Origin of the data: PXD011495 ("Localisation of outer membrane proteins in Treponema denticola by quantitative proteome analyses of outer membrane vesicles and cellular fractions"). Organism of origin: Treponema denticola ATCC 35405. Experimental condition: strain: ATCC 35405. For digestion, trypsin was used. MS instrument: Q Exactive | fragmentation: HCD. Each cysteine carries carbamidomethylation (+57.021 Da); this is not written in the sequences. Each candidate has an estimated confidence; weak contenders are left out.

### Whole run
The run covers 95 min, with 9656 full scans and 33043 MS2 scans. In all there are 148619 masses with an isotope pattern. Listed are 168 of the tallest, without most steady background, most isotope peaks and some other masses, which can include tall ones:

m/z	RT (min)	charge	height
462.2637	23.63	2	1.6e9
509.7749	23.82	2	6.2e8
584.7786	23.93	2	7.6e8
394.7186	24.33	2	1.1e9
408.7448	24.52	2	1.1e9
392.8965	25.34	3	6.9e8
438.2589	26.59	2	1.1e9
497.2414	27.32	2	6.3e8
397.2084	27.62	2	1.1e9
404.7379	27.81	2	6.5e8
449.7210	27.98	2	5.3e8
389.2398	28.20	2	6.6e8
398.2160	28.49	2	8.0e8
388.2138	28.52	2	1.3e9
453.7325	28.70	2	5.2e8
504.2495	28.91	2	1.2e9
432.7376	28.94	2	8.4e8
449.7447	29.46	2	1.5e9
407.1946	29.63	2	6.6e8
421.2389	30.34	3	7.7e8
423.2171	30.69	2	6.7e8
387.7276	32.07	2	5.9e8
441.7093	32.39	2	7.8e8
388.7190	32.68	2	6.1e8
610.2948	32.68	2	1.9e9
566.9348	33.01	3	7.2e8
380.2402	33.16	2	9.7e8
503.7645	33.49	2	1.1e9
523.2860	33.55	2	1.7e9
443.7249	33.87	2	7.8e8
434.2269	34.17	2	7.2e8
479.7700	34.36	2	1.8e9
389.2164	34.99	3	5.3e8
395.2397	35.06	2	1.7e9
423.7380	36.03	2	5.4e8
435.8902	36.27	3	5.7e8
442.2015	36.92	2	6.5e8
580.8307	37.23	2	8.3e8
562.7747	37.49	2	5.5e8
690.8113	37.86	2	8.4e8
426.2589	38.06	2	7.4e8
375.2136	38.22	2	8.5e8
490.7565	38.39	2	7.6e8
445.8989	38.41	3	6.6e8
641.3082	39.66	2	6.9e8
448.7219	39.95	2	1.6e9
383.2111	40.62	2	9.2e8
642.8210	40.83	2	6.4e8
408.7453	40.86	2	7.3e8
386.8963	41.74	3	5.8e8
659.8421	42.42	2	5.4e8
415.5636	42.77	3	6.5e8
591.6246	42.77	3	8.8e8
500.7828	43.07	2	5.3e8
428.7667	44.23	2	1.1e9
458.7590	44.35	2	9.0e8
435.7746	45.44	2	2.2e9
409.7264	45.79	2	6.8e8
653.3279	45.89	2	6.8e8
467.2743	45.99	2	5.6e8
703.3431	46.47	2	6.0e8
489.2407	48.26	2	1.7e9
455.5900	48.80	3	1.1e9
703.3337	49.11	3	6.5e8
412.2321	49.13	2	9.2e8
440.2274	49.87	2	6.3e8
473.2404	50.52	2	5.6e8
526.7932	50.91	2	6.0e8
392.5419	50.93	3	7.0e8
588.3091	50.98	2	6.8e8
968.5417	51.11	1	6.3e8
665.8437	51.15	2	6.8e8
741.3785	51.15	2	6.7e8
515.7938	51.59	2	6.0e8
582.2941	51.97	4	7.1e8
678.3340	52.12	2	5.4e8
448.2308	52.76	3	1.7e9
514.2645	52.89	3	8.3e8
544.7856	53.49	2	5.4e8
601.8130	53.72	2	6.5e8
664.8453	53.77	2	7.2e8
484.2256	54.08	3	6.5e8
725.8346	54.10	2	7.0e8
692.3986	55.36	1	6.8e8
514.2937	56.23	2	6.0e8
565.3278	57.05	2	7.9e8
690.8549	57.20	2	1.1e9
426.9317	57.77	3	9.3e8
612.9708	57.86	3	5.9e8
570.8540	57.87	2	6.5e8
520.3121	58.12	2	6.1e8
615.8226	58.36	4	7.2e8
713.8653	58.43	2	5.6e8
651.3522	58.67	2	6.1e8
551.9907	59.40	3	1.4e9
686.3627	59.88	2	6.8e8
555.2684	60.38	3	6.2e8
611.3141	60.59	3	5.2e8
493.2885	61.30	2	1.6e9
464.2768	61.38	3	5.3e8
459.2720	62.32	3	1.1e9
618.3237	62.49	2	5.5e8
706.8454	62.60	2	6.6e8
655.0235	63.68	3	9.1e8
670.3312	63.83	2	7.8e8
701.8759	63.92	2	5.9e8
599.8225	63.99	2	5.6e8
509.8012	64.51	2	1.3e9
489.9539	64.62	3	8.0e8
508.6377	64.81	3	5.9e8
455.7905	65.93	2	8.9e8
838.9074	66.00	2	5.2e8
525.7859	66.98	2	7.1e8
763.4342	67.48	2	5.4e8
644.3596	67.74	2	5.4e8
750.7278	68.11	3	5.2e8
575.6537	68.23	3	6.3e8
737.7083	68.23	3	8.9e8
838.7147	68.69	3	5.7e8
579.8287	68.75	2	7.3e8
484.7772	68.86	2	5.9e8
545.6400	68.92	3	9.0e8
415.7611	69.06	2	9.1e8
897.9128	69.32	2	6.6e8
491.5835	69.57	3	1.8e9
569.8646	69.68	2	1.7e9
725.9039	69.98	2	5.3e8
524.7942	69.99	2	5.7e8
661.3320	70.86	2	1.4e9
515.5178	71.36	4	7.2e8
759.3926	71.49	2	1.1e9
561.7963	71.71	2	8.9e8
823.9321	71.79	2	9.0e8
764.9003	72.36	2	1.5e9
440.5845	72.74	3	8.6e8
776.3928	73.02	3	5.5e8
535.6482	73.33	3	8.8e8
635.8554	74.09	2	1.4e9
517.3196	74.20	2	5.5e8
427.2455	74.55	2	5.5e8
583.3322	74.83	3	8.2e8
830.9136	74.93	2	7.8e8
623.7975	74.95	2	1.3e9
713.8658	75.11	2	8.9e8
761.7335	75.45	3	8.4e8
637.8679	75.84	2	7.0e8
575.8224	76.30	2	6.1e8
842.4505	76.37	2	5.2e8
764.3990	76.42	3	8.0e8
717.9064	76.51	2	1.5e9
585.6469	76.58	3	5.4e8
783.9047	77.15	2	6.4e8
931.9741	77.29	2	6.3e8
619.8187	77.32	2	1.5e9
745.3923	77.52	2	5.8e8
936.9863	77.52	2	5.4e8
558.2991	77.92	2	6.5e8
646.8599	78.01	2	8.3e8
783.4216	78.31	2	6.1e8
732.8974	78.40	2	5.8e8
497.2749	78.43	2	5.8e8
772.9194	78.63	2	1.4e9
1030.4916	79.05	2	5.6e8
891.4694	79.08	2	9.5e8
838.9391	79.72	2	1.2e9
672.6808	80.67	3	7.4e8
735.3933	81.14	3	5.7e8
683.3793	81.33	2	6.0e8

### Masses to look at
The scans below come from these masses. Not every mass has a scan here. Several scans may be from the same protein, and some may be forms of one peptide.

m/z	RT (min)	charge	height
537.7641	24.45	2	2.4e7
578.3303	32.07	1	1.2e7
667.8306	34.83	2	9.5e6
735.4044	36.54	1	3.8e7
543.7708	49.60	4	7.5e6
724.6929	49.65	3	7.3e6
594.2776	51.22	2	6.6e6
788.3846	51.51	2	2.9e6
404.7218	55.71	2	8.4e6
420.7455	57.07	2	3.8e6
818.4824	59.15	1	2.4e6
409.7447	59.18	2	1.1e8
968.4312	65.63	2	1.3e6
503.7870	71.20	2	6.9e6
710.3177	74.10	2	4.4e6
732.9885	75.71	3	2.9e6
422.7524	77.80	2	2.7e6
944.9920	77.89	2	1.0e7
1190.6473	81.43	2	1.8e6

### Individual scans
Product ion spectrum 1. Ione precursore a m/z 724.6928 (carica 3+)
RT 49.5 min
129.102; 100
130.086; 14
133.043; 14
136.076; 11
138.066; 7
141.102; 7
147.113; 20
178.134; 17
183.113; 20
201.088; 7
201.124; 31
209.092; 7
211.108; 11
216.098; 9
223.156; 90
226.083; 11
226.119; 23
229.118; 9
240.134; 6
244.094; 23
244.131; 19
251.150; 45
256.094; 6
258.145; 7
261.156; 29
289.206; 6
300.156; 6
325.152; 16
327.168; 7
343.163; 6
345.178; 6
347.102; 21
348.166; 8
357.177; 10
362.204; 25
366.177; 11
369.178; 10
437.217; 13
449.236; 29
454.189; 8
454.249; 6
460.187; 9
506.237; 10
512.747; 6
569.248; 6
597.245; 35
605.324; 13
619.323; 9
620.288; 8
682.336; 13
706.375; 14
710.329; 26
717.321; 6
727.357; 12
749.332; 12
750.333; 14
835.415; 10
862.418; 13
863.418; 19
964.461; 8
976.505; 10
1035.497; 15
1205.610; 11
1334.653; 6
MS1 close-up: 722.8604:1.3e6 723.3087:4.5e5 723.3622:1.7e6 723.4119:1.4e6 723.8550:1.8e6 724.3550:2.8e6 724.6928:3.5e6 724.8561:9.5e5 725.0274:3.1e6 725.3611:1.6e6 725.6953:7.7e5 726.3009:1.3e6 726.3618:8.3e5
Proposed peptide: HIDACIKEGLAEETGVSTNK (99%)
From: Nudix hydrolase domain-containing protein (TDE_1956, Q73LA9)
Peak labels:
y1 +K: 147.113
y2 +N: 261.156
y3 +T: 362.204
y4 +S: 449.236
y6 +GV: 605.324
y7 +T: 706.375
y8 +E: 835.415
y9 +E: 964.461
y10 +A: 1035.497
y12 +GL: 1205.610
y13 +E: 1334.653
b2 +HI: 251.150
b3 +D: 366.177
b4 +A: 437.217
b5 +C: 597.245
b6 +I: 710.329
b9^2+ +KEG: 512.747
b16^2+: 862.418
y1-H2O: 129.102
y1-NH3: 130.086
y2-NH3: 244.131
y3-NH3: 345.178
b3-H2O: 348.166
a2: 223.156
a5: 569.248
a6: 682.336
int. AE: 201.088
int. ID-CO: 201.124
int. TN: 216.098
int. ID: 229.118
int. KE-H2O: 240.134
int. KE: 258.145
int. IDA: 300.156
int. DAC: 347.102
int. IDAC: 460.187
C(cam) immonium: 133.043

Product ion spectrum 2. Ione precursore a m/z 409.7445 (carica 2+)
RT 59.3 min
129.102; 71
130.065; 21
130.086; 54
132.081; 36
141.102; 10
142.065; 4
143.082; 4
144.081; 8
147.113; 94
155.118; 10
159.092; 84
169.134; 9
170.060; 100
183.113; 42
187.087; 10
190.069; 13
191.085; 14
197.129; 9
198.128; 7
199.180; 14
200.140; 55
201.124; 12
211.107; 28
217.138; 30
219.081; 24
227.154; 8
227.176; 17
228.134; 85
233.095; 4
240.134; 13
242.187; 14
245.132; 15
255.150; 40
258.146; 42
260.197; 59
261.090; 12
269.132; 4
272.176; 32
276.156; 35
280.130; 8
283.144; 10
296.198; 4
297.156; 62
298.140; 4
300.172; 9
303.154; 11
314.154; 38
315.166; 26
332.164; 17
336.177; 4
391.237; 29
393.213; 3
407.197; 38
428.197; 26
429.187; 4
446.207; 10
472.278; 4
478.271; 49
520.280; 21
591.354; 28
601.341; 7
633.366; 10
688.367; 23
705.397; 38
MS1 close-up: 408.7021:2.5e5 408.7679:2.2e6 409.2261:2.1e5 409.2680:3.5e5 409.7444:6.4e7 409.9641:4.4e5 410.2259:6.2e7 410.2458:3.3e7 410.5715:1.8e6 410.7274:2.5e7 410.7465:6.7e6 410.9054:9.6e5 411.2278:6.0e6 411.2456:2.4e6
Proposed peptide: INLSMLK (99%)
From: Nudix hydrolase domain-containing protein (TDE_1956, Q73LA9)
Peak labels:
y1 +K: 147.113
y2 +L: 260.197
y3 +M: 391.237
y4 +S: 478.271
y5 +L: 591.354
y6 +N: 705.397
b2 +IN: 228.134
y1-H2O: 129.102
y1-NH3: 130.086
y2-H2O: 242.187
y6-NH3: 688.367
b2-NH3: 211.107
a2: 200.140
int. NLS-H2O: 297.156
int. LSM-H2O: 314.154
int. NLS: 315.166
int. LSM: 332.164
int. NLSM: 446.207

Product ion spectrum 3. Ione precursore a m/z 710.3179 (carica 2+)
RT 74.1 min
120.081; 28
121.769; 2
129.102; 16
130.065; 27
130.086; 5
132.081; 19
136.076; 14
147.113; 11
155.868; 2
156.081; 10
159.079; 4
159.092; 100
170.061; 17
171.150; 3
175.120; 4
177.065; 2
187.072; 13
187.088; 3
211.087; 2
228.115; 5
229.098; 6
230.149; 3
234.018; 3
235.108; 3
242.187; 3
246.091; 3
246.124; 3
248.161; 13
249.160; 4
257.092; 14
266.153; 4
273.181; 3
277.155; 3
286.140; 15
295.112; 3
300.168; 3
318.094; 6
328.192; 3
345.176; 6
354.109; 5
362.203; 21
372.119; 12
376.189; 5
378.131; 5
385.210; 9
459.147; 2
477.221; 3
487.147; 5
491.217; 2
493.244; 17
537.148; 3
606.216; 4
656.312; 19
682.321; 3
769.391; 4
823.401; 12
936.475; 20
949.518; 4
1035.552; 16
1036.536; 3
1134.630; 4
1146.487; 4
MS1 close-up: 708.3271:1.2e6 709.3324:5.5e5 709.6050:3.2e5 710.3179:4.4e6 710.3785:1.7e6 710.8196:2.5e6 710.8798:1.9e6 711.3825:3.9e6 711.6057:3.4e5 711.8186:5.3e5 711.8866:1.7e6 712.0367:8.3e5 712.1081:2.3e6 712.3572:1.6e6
Proposed peptide: WSDDFLYMNTK (98%)
From: Lipoprotein, putative (TDE_2185, Q73KN2)
Peak labels:
y1 +K: 147.113
y2 +T: 248.161
y3 +N: 362.203
y4 +M: 493.244
y5 +Y: 656.312
y6 +L: 769.391
y1-H2O: 129.102
y1-NH3: 130.086
y2-H2O: 230.149
y3-NH3: 345.176
y6-H2O^2+: 376.189
a2: 246.124
int. MN: 246.091
int. LY-CO: 249.160
int. LY: 277.155
int. YM: 295.112
int. SDD: 318.094
int. DDF: 378.131
int. DDFL: 491.217
F immonium: 120.081
Y immonium: 136.076
W immonium: 159.092

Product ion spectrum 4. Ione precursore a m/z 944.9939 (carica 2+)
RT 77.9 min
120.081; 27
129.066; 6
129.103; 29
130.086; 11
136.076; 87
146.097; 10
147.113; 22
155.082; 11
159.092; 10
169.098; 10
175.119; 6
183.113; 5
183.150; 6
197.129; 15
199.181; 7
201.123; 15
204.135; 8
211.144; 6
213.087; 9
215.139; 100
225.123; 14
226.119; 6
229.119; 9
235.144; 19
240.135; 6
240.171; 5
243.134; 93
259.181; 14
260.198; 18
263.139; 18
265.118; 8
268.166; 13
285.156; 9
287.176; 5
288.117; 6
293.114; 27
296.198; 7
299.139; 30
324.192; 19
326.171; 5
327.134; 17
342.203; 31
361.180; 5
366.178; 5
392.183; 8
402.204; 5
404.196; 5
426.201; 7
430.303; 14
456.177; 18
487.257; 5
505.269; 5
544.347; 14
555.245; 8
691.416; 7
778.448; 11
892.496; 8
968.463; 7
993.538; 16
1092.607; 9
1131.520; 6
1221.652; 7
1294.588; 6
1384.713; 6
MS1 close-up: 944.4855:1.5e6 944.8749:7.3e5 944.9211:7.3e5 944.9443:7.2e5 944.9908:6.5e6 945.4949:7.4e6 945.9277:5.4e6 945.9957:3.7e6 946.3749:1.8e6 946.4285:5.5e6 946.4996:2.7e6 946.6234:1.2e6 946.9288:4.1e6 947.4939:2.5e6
Proposed peptide: EIVYYEVTNSFNGILK (99%)
From: Nudix hydrolase domain-containing protein (TDE_1956, Q73LA9)
Peak labels:
y1 +K: 147.113
y2 +L: 260.198
y4 +GI: 430.303
y5 +N: 544.347
y6 +F: 691.416
y7 +S: 778.448
y8 +N: 892.496
y9 +T: 993.538
y10 +V: 1092.607
y11 +E: 1221.652
y12 +Y: 1384.713
b2 +EI: 243.134
b3 +V: 342.203
b4 +Y: 505.269
y1-H2O: 129.103
y1-NH3: 130.086
b2-H2O: 225.123
b3-H2O: 324.192
b4-H2O: 487.257
a2: 215.139
int. VT-H2O: 183.113
int. VT: 201.123
int. EV: 229.119
int. VY-CO: 235.144
int. VY: 263.139
int. YE-CO: 265.118
int. NGI: 285.156
int. YE: 293.114
int. YY-CO: 299.139
int. YY: 327.134
int. YEV: 392.183
int. VYY: 426.201
int. YYE: 456.177
int. VYYE: 555.245
F immonium: 120.081
Y immonium: 136.076

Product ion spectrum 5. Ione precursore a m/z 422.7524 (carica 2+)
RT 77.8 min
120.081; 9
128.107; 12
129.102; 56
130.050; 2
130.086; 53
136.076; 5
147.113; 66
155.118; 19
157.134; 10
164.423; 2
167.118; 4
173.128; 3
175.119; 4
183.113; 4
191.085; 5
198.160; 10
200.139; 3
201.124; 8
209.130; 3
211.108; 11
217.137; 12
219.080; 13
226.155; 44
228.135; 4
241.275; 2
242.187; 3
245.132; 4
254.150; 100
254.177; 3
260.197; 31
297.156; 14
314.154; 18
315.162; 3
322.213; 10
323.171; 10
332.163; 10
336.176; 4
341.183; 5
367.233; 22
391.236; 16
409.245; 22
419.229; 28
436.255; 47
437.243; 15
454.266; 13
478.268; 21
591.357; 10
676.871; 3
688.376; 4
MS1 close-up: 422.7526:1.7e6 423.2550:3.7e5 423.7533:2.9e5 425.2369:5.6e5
Relative to scan 2, this peptide measures about 26.02 Da heavier. Shared peaks include that scan's y1, y2, y3, y4 and y5. Moved by the same mass: that scan's b2 to 254.150.
Proposed peptide: [Delta:H(2)C(2)]-INLSMLK (90%)
From: Nudix hydrolase domain-containing protein (TDE_1956, Q73LA9)
Peak labels:
y1 +K: 147.113
y2 +L: 260.197
y3 +M: 391.236
y4 +S: 478.268
y5 +L: 591.357
b2 +[Delta:H(2)C(2)]-IN: 254.150
b3 +L: 367.233
b4 +S: 454.266
y1-H2O: 129.102
y1-NH3: 130.086
y2-H2O: 242.187
y6-NH3: 688.376
b4-H2O: 436.255
b4-NH3: 437.243
a2: 226.155
int. LS-CO: 173.128
int. LS-H2O: 183.113
int. SM-CO: 191.085
int. NL-CO: 200.139
int. LS: 201.124
int. ML-CO: 217.137
int. SM: 219.080
int. NL: 228.135
int. ML: 245.132
int. LSM-H2O: 314.154
int. LSM: 332.163

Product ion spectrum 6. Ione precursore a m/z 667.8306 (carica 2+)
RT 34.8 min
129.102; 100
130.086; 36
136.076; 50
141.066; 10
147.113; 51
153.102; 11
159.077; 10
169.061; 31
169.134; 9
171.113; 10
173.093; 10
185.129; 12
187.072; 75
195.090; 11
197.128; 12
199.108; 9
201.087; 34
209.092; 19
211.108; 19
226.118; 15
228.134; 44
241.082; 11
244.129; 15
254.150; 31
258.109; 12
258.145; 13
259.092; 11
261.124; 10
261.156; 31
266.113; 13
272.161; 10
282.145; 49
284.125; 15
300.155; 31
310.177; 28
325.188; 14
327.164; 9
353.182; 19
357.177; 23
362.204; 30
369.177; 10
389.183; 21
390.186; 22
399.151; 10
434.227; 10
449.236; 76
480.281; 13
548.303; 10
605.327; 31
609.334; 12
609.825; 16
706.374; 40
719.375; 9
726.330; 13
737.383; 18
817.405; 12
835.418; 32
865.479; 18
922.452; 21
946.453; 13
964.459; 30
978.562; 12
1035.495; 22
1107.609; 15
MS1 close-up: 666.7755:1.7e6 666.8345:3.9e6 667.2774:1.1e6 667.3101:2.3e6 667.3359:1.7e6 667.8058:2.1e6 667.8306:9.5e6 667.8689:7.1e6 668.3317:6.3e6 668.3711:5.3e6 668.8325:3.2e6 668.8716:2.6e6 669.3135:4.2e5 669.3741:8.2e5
Compared with scan 1, the neutral mass is about 837.41 Da lighter. Shared peaks include that scan's y2, y3, y4, y6, y7, y8, y9 and y10.
Proposed peptide: EGLAEETGVSTNK (90%)
From: Nudix hydrolase domain-containing protein (TDE_1956, Q73LA9)
Peak labels:
y1 +K: 147.113
y2 +N: 261.156
y3 +T: 362.204
y4 +S: 449.236
y5 +V: 548.303
y6 +G: 605.327
y7 +T: 706.374
y8 +E: 835.418
y9 +E: 964.459
y10 +A: 1035.495
b2 +EG: 187.072
b3 +L: 300.155
y1-H2O: 129.102
y1-NH3: 130.086
y2-NH3: 244.129
y8-H2O: 817.405
y9-H2O: 946.453
b2-H2O: 169.061
b3-H2O: 282.145
b4-H2O: 353.182
a2: 159.077
a3: 272.161
int. GL: 171.113
int. AE-CO: 173.093
int. LA: 185.129
int. AE: 201.087
int. EE-H2O: 241.082
int. TGV: 258.145
int. EE: 259.092

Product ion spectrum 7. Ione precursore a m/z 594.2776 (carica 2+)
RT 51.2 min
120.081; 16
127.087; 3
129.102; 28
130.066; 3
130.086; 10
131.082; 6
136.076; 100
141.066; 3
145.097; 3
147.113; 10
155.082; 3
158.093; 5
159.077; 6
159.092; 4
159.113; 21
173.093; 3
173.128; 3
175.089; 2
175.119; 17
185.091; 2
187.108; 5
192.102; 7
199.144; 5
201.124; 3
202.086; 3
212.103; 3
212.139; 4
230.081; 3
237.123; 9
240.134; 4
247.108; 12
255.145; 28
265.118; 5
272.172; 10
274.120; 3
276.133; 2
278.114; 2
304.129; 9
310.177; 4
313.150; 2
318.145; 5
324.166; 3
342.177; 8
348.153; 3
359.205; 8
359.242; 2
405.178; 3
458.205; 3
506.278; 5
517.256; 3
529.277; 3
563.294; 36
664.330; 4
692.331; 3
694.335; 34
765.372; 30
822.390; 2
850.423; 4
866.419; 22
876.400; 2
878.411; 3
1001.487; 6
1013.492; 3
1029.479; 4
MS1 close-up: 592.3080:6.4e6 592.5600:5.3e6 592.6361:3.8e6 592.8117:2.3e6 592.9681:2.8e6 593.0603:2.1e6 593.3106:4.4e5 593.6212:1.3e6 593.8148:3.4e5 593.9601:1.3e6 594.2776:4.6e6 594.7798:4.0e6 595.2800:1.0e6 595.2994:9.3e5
Proposed peptide: GTYTAMGFSPR (99%)
From: Lipoprotein, putative (TDE_2185, Q73KN2)
Peak labels:
y1 +R: 175.119
y2 +P: 272.172
y3 +S: 359.205
y4 +F: 506.278
y5 +G: 563.294
y6 +M: 694.335
y7 +A: 765.372
y8 +T: 866.419
y9 +Y: 1029.479
b2 +GT: 159.077
y1-NH3: 158.093
y2-NH3: 255.145
y3-NH3: 342.177
b2-H2O: 141.066
b3-H2O: 304.129
b4-H2O: 405.178
a2: 131.082
int. TA-CO: 145.097
int. TA-H2O: 155.082
int. TA: 173.093
int. SP: 185.091
int. TY-CO: 237.123
int. TY-H2O: 247.108
int. TY: 265.118
F immonium: 120.081
Y immonium: 136.076

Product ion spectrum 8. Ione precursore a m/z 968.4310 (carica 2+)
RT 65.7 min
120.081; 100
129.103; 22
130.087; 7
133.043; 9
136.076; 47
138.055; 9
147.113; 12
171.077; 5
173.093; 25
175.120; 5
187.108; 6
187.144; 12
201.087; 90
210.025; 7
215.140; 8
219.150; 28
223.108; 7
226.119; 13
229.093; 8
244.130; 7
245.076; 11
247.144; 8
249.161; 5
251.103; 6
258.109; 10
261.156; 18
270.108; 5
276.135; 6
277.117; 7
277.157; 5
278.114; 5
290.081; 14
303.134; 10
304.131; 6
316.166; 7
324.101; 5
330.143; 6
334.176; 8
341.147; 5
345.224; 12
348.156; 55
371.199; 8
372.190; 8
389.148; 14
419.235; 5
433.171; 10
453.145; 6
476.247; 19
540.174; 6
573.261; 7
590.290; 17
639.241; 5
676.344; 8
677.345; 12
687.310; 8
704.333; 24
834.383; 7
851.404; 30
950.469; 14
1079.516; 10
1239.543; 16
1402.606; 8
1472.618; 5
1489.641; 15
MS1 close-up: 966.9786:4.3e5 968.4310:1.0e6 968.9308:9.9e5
Proposed peptide: AEFVSYCEVFNNSQNK (99%)
From: Lipoprotein, putative (TDE_2185, Q73KN2)
Peak labels:
y1 +K: 147.113
y2 +N: 261.156
y4 +SQ: 476.247
y5 +N: 590.290
y6 +N: 704.333
y7 +F: 851.404
y8 +V: 950.469
y9 +E: 1079.516
y10 +C: 1239.543
y11 +Y: 1402.606
y12 +S: 1489.641
b2 +AE: 201.087
b3 +F: 348.156
y1-H2O: 129.103
y1-NH3: 130.087
y2-NH3: 244.130
y3-NH3: 372.190
y5-NH3: 573.261
y6-NH3: 687.310
y12-NH3: 1472.618
b3-H2O: 330.143
a2: 173.093
int. VS: 187.108
int. FV-CO: 219.150
int. SY-CO: 223.108
int. NN: 229.093
int. FV: 247.144
int. SY: 251.103
int. EF: 277.117
int. CE: 290.081
int. FVS-H2O: 316.166
int. YC: 324.101
int. FVS: 334.176
int. CEV: 389.148
int. YCE: 453.145
int. SYCE: 540.174
F immonium: 120.081
C(cam) immonium: 133.043
Y immonium: 136.076

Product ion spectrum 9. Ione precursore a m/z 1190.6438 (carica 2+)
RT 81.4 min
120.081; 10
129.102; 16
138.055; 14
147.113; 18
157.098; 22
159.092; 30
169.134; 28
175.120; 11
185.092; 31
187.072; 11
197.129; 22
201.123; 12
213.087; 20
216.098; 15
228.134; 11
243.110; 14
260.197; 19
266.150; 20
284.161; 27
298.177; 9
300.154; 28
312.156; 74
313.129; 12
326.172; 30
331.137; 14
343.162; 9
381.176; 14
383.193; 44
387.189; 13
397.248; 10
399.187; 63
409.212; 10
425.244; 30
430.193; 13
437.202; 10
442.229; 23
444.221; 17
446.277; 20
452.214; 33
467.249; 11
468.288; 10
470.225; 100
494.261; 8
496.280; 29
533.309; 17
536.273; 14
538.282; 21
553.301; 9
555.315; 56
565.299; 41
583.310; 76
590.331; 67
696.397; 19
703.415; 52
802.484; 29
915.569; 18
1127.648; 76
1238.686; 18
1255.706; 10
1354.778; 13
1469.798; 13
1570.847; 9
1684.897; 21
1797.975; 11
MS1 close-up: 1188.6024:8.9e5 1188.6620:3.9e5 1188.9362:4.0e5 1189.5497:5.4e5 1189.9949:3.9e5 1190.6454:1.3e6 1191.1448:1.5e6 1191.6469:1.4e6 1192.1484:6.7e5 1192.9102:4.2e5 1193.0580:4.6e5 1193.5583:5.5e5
Proposed peptide: SPVDALINTDVQPDIVIGSWLK (99%)
From: Lipoprotein, putative (TDE_2185, Q73KN2)
Peak labels:
y1 +K: 147.113
y2 +L: 260.197
y3 +W: 446.277
y4 +S: 533.309
y5 +G: 590.331
y6 +I: 703.415
y7 +V: 802.484
y8 +I: 915.569
y10 +PD: 1127.648
y11 +Q: 1255.706
y12 +V: 1354.778
y13 +D: 1469.798
y14 +T: 1570.847
y15 +N: 1684.897
y16 +I: 1797.975
b2 +SP: 185.092
b3 +V: 284.161
b4 +D: 399.187
b5 +A: 470.225
b6 +L: 583.310
b7 +I: 696.397
y1-H2O: 129.102
y11-NH3: 1238.686
b3-H2O: 266.150
b4-H2O: 381.176
b5-H2O: 452.214
b6-H2O: 565.299
a2: 157.098
a5: 442.229
a6: 555.315
int. PV-CO: 169.134
int. DA: 187.072
int. PV: 197.129
int. PD: 213.087
int. NT: 216.098
int. IN: 228.134
int. DAL: 300.154
int. PVD: 312.156
int. PDI: 326.172
int. DVQ: 343.162
int. PVDA: 383.193
int. NTDV: 430.193
int. PVDAL: 496.280
W immonium: 159.092

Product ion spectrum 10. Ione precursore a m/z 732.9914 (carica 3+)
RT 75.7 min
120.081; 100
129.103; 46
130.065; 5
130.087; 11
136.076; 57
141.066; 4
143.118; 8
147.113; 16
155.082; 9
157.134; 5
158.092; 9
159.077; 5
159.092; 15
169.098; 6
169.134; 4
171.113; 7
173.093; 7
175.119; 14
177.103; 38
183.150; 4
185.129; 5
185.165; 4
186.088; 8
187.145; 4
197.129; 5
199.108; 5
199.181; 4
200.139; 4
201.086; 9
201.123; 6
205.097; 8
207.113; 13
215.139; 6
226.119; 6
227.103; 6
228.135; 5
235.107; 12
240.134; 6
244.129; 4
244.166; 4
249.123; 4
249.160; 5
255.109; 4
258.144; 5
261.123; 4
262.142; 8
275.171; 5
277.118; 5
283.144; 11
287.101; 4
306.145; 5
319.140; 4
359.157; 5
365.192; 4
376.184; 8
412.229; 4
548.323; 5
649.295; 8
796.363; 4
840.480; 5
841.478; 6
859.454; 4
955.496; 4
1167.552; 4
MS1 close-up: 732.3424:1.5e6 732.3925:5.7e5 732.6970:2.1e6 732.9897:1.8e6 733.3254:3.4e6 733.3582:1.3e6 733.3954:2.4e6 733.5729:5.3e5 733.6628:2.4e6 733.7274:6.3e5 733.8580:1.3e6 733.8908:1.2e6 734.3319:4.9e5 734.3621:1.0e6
Proposed peptide: GFNASFEEEKDFFSWNDK (90%)
From: Lipoprotein, putative (TDE_2185, Q73KN2)
Peak labels:
y1 +K: 147.113
y2 +D: 262.142
y3 +N: 376.184
y5 +SW: 649.295
y6 +F: 796.363
b2 +GF: 205.097
b3 +N: 319.140
y1-H2O: 129.103
y1-NH3: 130.087
y2-H2O: 244.129
y3-NH3: 359.157
a2: 177.103
int. ASF: 306.145
F immonium: 120.081
W immonium: 159.092

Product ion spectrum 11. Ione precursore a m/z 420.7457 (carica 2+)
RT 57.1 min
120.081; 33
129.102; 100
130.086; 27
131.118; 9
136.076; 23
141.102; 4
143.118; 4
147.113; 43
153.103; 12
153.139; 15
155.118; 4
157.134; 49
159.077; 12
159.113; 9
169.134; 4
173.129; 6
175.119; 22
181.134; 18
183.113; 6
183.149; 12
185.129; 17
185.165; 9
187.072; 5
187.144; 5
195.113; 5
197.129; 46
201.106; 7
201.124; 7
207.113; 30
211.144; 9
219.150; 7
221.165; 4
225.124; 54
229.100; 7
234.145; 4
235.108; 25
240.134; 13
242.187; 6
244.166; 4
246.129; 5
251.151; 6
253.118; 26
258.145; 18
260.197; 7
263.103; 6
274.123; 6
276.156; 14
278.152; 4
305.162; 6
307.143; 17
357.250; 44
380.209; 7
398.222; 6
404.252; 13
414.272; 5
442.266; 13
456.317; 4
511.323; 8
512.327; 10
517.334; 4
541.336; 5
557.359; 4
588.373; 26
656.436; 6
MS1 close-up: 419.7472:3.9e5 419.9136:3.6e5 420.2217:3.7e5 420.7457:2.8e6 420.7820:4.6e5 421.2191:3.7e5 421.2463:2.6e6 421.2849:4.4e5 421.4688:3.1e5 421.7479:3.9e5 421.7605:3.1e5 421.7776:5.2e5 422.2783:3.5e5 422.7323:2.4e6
Proposed peptide: unidentified

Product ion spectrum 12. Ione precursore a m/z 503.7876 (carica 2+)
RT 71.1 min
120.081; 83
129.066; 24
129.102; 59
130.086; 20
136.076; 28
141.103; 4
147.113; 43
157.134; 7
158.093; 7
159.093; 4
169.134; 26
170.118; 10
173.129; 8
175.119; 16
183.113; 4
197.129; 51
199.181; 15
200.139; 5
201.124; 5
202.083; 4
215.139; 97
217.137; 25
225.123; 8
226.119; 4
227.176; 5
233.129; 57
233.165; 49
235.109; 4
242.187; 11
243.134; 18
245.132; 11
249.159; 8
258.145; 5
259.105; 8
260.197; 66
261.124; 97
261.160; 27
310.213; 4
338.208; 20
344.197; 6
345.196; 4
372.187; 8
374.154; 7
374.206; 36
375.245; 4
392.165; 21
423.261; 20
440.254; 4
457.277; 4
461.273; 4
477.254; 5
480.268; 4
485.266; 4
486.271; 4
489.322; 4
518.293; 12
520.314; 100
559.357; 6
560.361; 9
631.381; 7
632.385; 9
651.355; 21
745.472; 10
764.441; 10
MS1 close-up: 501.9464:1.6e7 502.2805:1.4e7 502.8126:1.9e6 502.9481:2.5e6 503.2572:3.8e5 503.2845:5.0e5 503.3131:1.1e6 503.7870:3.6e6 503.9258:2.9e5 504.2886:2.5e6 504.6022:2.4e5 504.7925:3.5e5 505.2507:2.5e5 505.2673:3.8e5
Proposed peptide: EILMPYLK (99%)
From: Lipoprotein, putative (TDE_2185, Q73KN2)
Peak labels:
y1 +K: 147.113
y2 +L: 260.197
y3 +Y: 423.261
y4 +P: 520.314
y5 +M: 651.355
y6 +L: 764.441
b2 +EI: 243.134
y1-H2O: 129.102
y1-NH3: 130.086
y2-H2O: 242.187
y6-NH3^2+: 374.206
b2-H2O: 225.123
b3-H2O: 338.208
a2: 215.139
int. MPY: 392.165
Y immonium: 136.076

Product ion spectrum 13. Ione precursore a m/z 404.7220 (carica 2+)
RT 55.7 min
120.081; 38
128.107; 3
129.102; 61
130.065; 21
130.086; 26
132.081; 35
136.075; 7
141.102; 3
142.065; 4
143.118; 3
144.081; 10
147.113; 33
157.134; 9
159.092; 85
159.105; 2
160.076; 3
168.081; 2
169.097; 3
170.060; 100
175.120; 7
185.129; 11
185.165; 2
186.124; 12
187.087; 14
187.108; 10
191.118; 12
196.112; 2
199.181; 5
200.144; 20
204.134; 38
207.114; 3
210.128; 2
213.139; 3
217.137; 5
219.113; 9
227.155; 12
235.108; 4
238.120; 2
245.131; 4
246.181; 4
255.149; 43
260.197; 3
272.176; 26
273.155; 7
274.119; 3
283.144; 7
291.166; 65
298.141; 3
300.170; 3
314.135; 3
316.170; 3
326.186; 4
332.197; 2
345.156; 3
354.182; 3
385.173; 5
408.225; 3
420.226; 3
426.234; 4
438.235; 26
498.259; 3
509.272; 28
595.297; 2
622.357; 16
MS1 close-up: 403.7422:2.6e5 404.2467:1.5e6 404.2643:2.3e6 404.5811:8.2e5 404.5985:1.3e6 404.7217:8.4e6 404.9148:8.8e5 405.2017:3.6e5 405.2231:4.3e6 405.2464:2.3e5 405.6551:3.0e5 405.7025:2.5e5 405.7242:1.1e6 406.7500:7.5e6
Proposed peptide: WLAFSGK (99%)
From: Lipoprotein, putative (TDE_2185, Q73KN2)
Peak labels:
y1 +K: 147.113
y2 +G: 204.134
y3 +S: 291.166
y4 +F: 438.235
y5 +A: 509.272
y6 +L: 622.357
b2 +WL: 300.170
y1-H2O: 129.102
y1-NH3: 130.086
y2-H2O: 186.124
y2-NH3: 187.108
y3-H2O: 273.155
y4-H2O: 420.226
a2: 272.176
int. LA-CO: 157.134
int. LA: 185.129
int. AF-CO: 191.118
int. FS-CO: 207.114
int. AF: 219.113
int. FS: 235.108
int. LAF: 332.197
F immonium: 120.081
W immonium: 159.092

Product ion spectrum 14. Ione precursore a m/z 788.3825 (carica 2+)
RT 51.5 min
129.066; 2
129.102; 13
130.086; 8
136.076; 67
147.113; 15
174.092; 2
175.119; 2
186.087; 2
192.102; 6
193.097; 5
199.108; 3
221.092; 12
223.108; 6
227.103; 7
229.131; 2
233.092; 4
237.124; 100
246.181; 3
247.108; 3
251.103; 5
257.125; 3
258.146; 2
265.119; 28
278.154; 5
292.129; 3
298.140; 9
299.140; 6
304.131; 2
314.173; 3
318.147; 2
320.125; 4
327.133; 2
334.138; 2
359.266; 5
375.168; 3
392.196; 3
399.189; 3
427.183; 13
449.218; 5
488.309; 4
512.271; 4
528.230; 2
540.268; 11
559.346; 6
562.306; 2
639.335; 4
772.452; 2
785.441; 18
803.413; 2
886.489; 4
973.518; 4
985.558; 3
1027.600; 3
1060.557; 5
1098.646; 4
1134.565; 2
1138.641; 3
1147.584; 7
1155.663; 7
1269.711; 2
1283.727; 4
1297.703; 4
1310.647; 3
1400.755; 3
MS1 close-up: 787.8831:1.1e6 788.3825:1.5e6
Proposed peptide: no confident match
Several fragments fit a peptide of similar m/z: YGAGAGAVRPIIGNMK (2+, m/z 787.93): y1 147.113, b2 221.092, y2 278.154, b3 292.129, y3 392.196, y4 449.218, y5 562.306, b9 803.413, y10 1098.646, y11 1155.663, y13 1283.727, b14 1297.703

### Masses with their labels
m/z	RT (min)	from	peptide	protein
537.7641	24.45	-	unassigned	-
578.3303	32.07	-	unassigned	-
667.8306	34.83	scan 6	EGLAEETGVSTNK	Nudix hydrolase domain-containing protein (Q73LA9)
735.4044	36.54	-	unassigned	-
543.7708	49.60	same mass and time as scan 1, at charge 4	HIDACIKEGLAEETGVSTNK	Nudix hydrolase domain-containing protein (Q73LA9)
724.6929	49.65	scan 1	HIDACIKEGLAEETGVSTNK	Nudix hydrolase domain-containing protein (Q73LA9)
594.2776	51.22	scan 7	GTYTAMGFSPR	Lipoprotein, putative (Q73KN2)
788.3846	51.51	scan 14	unassigned	-
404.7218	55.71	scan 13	WLAFSGK	Lipoprotein, putative (Q73KN2)
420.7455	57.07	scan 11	unassigned	-
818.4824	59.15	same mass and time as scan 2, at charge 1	INLSMLK	Nudix hydrolase domain-containing protein (Q73LA9)
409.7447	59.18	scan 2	INLSMLK	Nudix hydrolase domain-containing protein (Q73LA9)
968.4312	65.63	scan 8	AEFVSYCEVFNNSQNK	Lipoprotein, putative (Q73KN2)
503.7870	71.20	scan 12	EILMPYLK	Lipoprotein, putative (Q73KN2)
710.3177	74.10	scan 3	WSDDFLYMNTK	Lipoprotein, putative (Q73KN2)
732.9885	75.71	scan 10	GFNASFEEEKDFFSWNDK	Lipoprotein, putative (Q73KN2)
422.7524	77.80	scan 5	[Delta:H(2)C(2)]-INLSMLK	Nudix hydrolase domain-containing protein (Q73LA9)
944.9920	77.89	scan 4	EIVYYEVTNSFNGILK	Nudix hydrolase domain-containing protein (Q73LA9)
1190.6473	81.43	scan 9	SPVDALINTDVQPDIVIGSWLK	Lipoprotein, putative (Q73KN2)

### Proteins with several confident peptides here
- Scans 1, 2, 4, 5 and 6: 4 peptides of Nudix hydrolase domain-containing protein (TDE_1956, Q73LA9). These scans cover residues 4-19 and 32-58 of its 62 residues.
- Scans 3, 7, 8, 9, 10, 12 and 13: 7 peptides of Lipoprotein, putative (TDE_2185, Q73KN2). These scans cover residues 34-49, 59-80, 165-204, 273-279 and 381-388 of its 414 residues.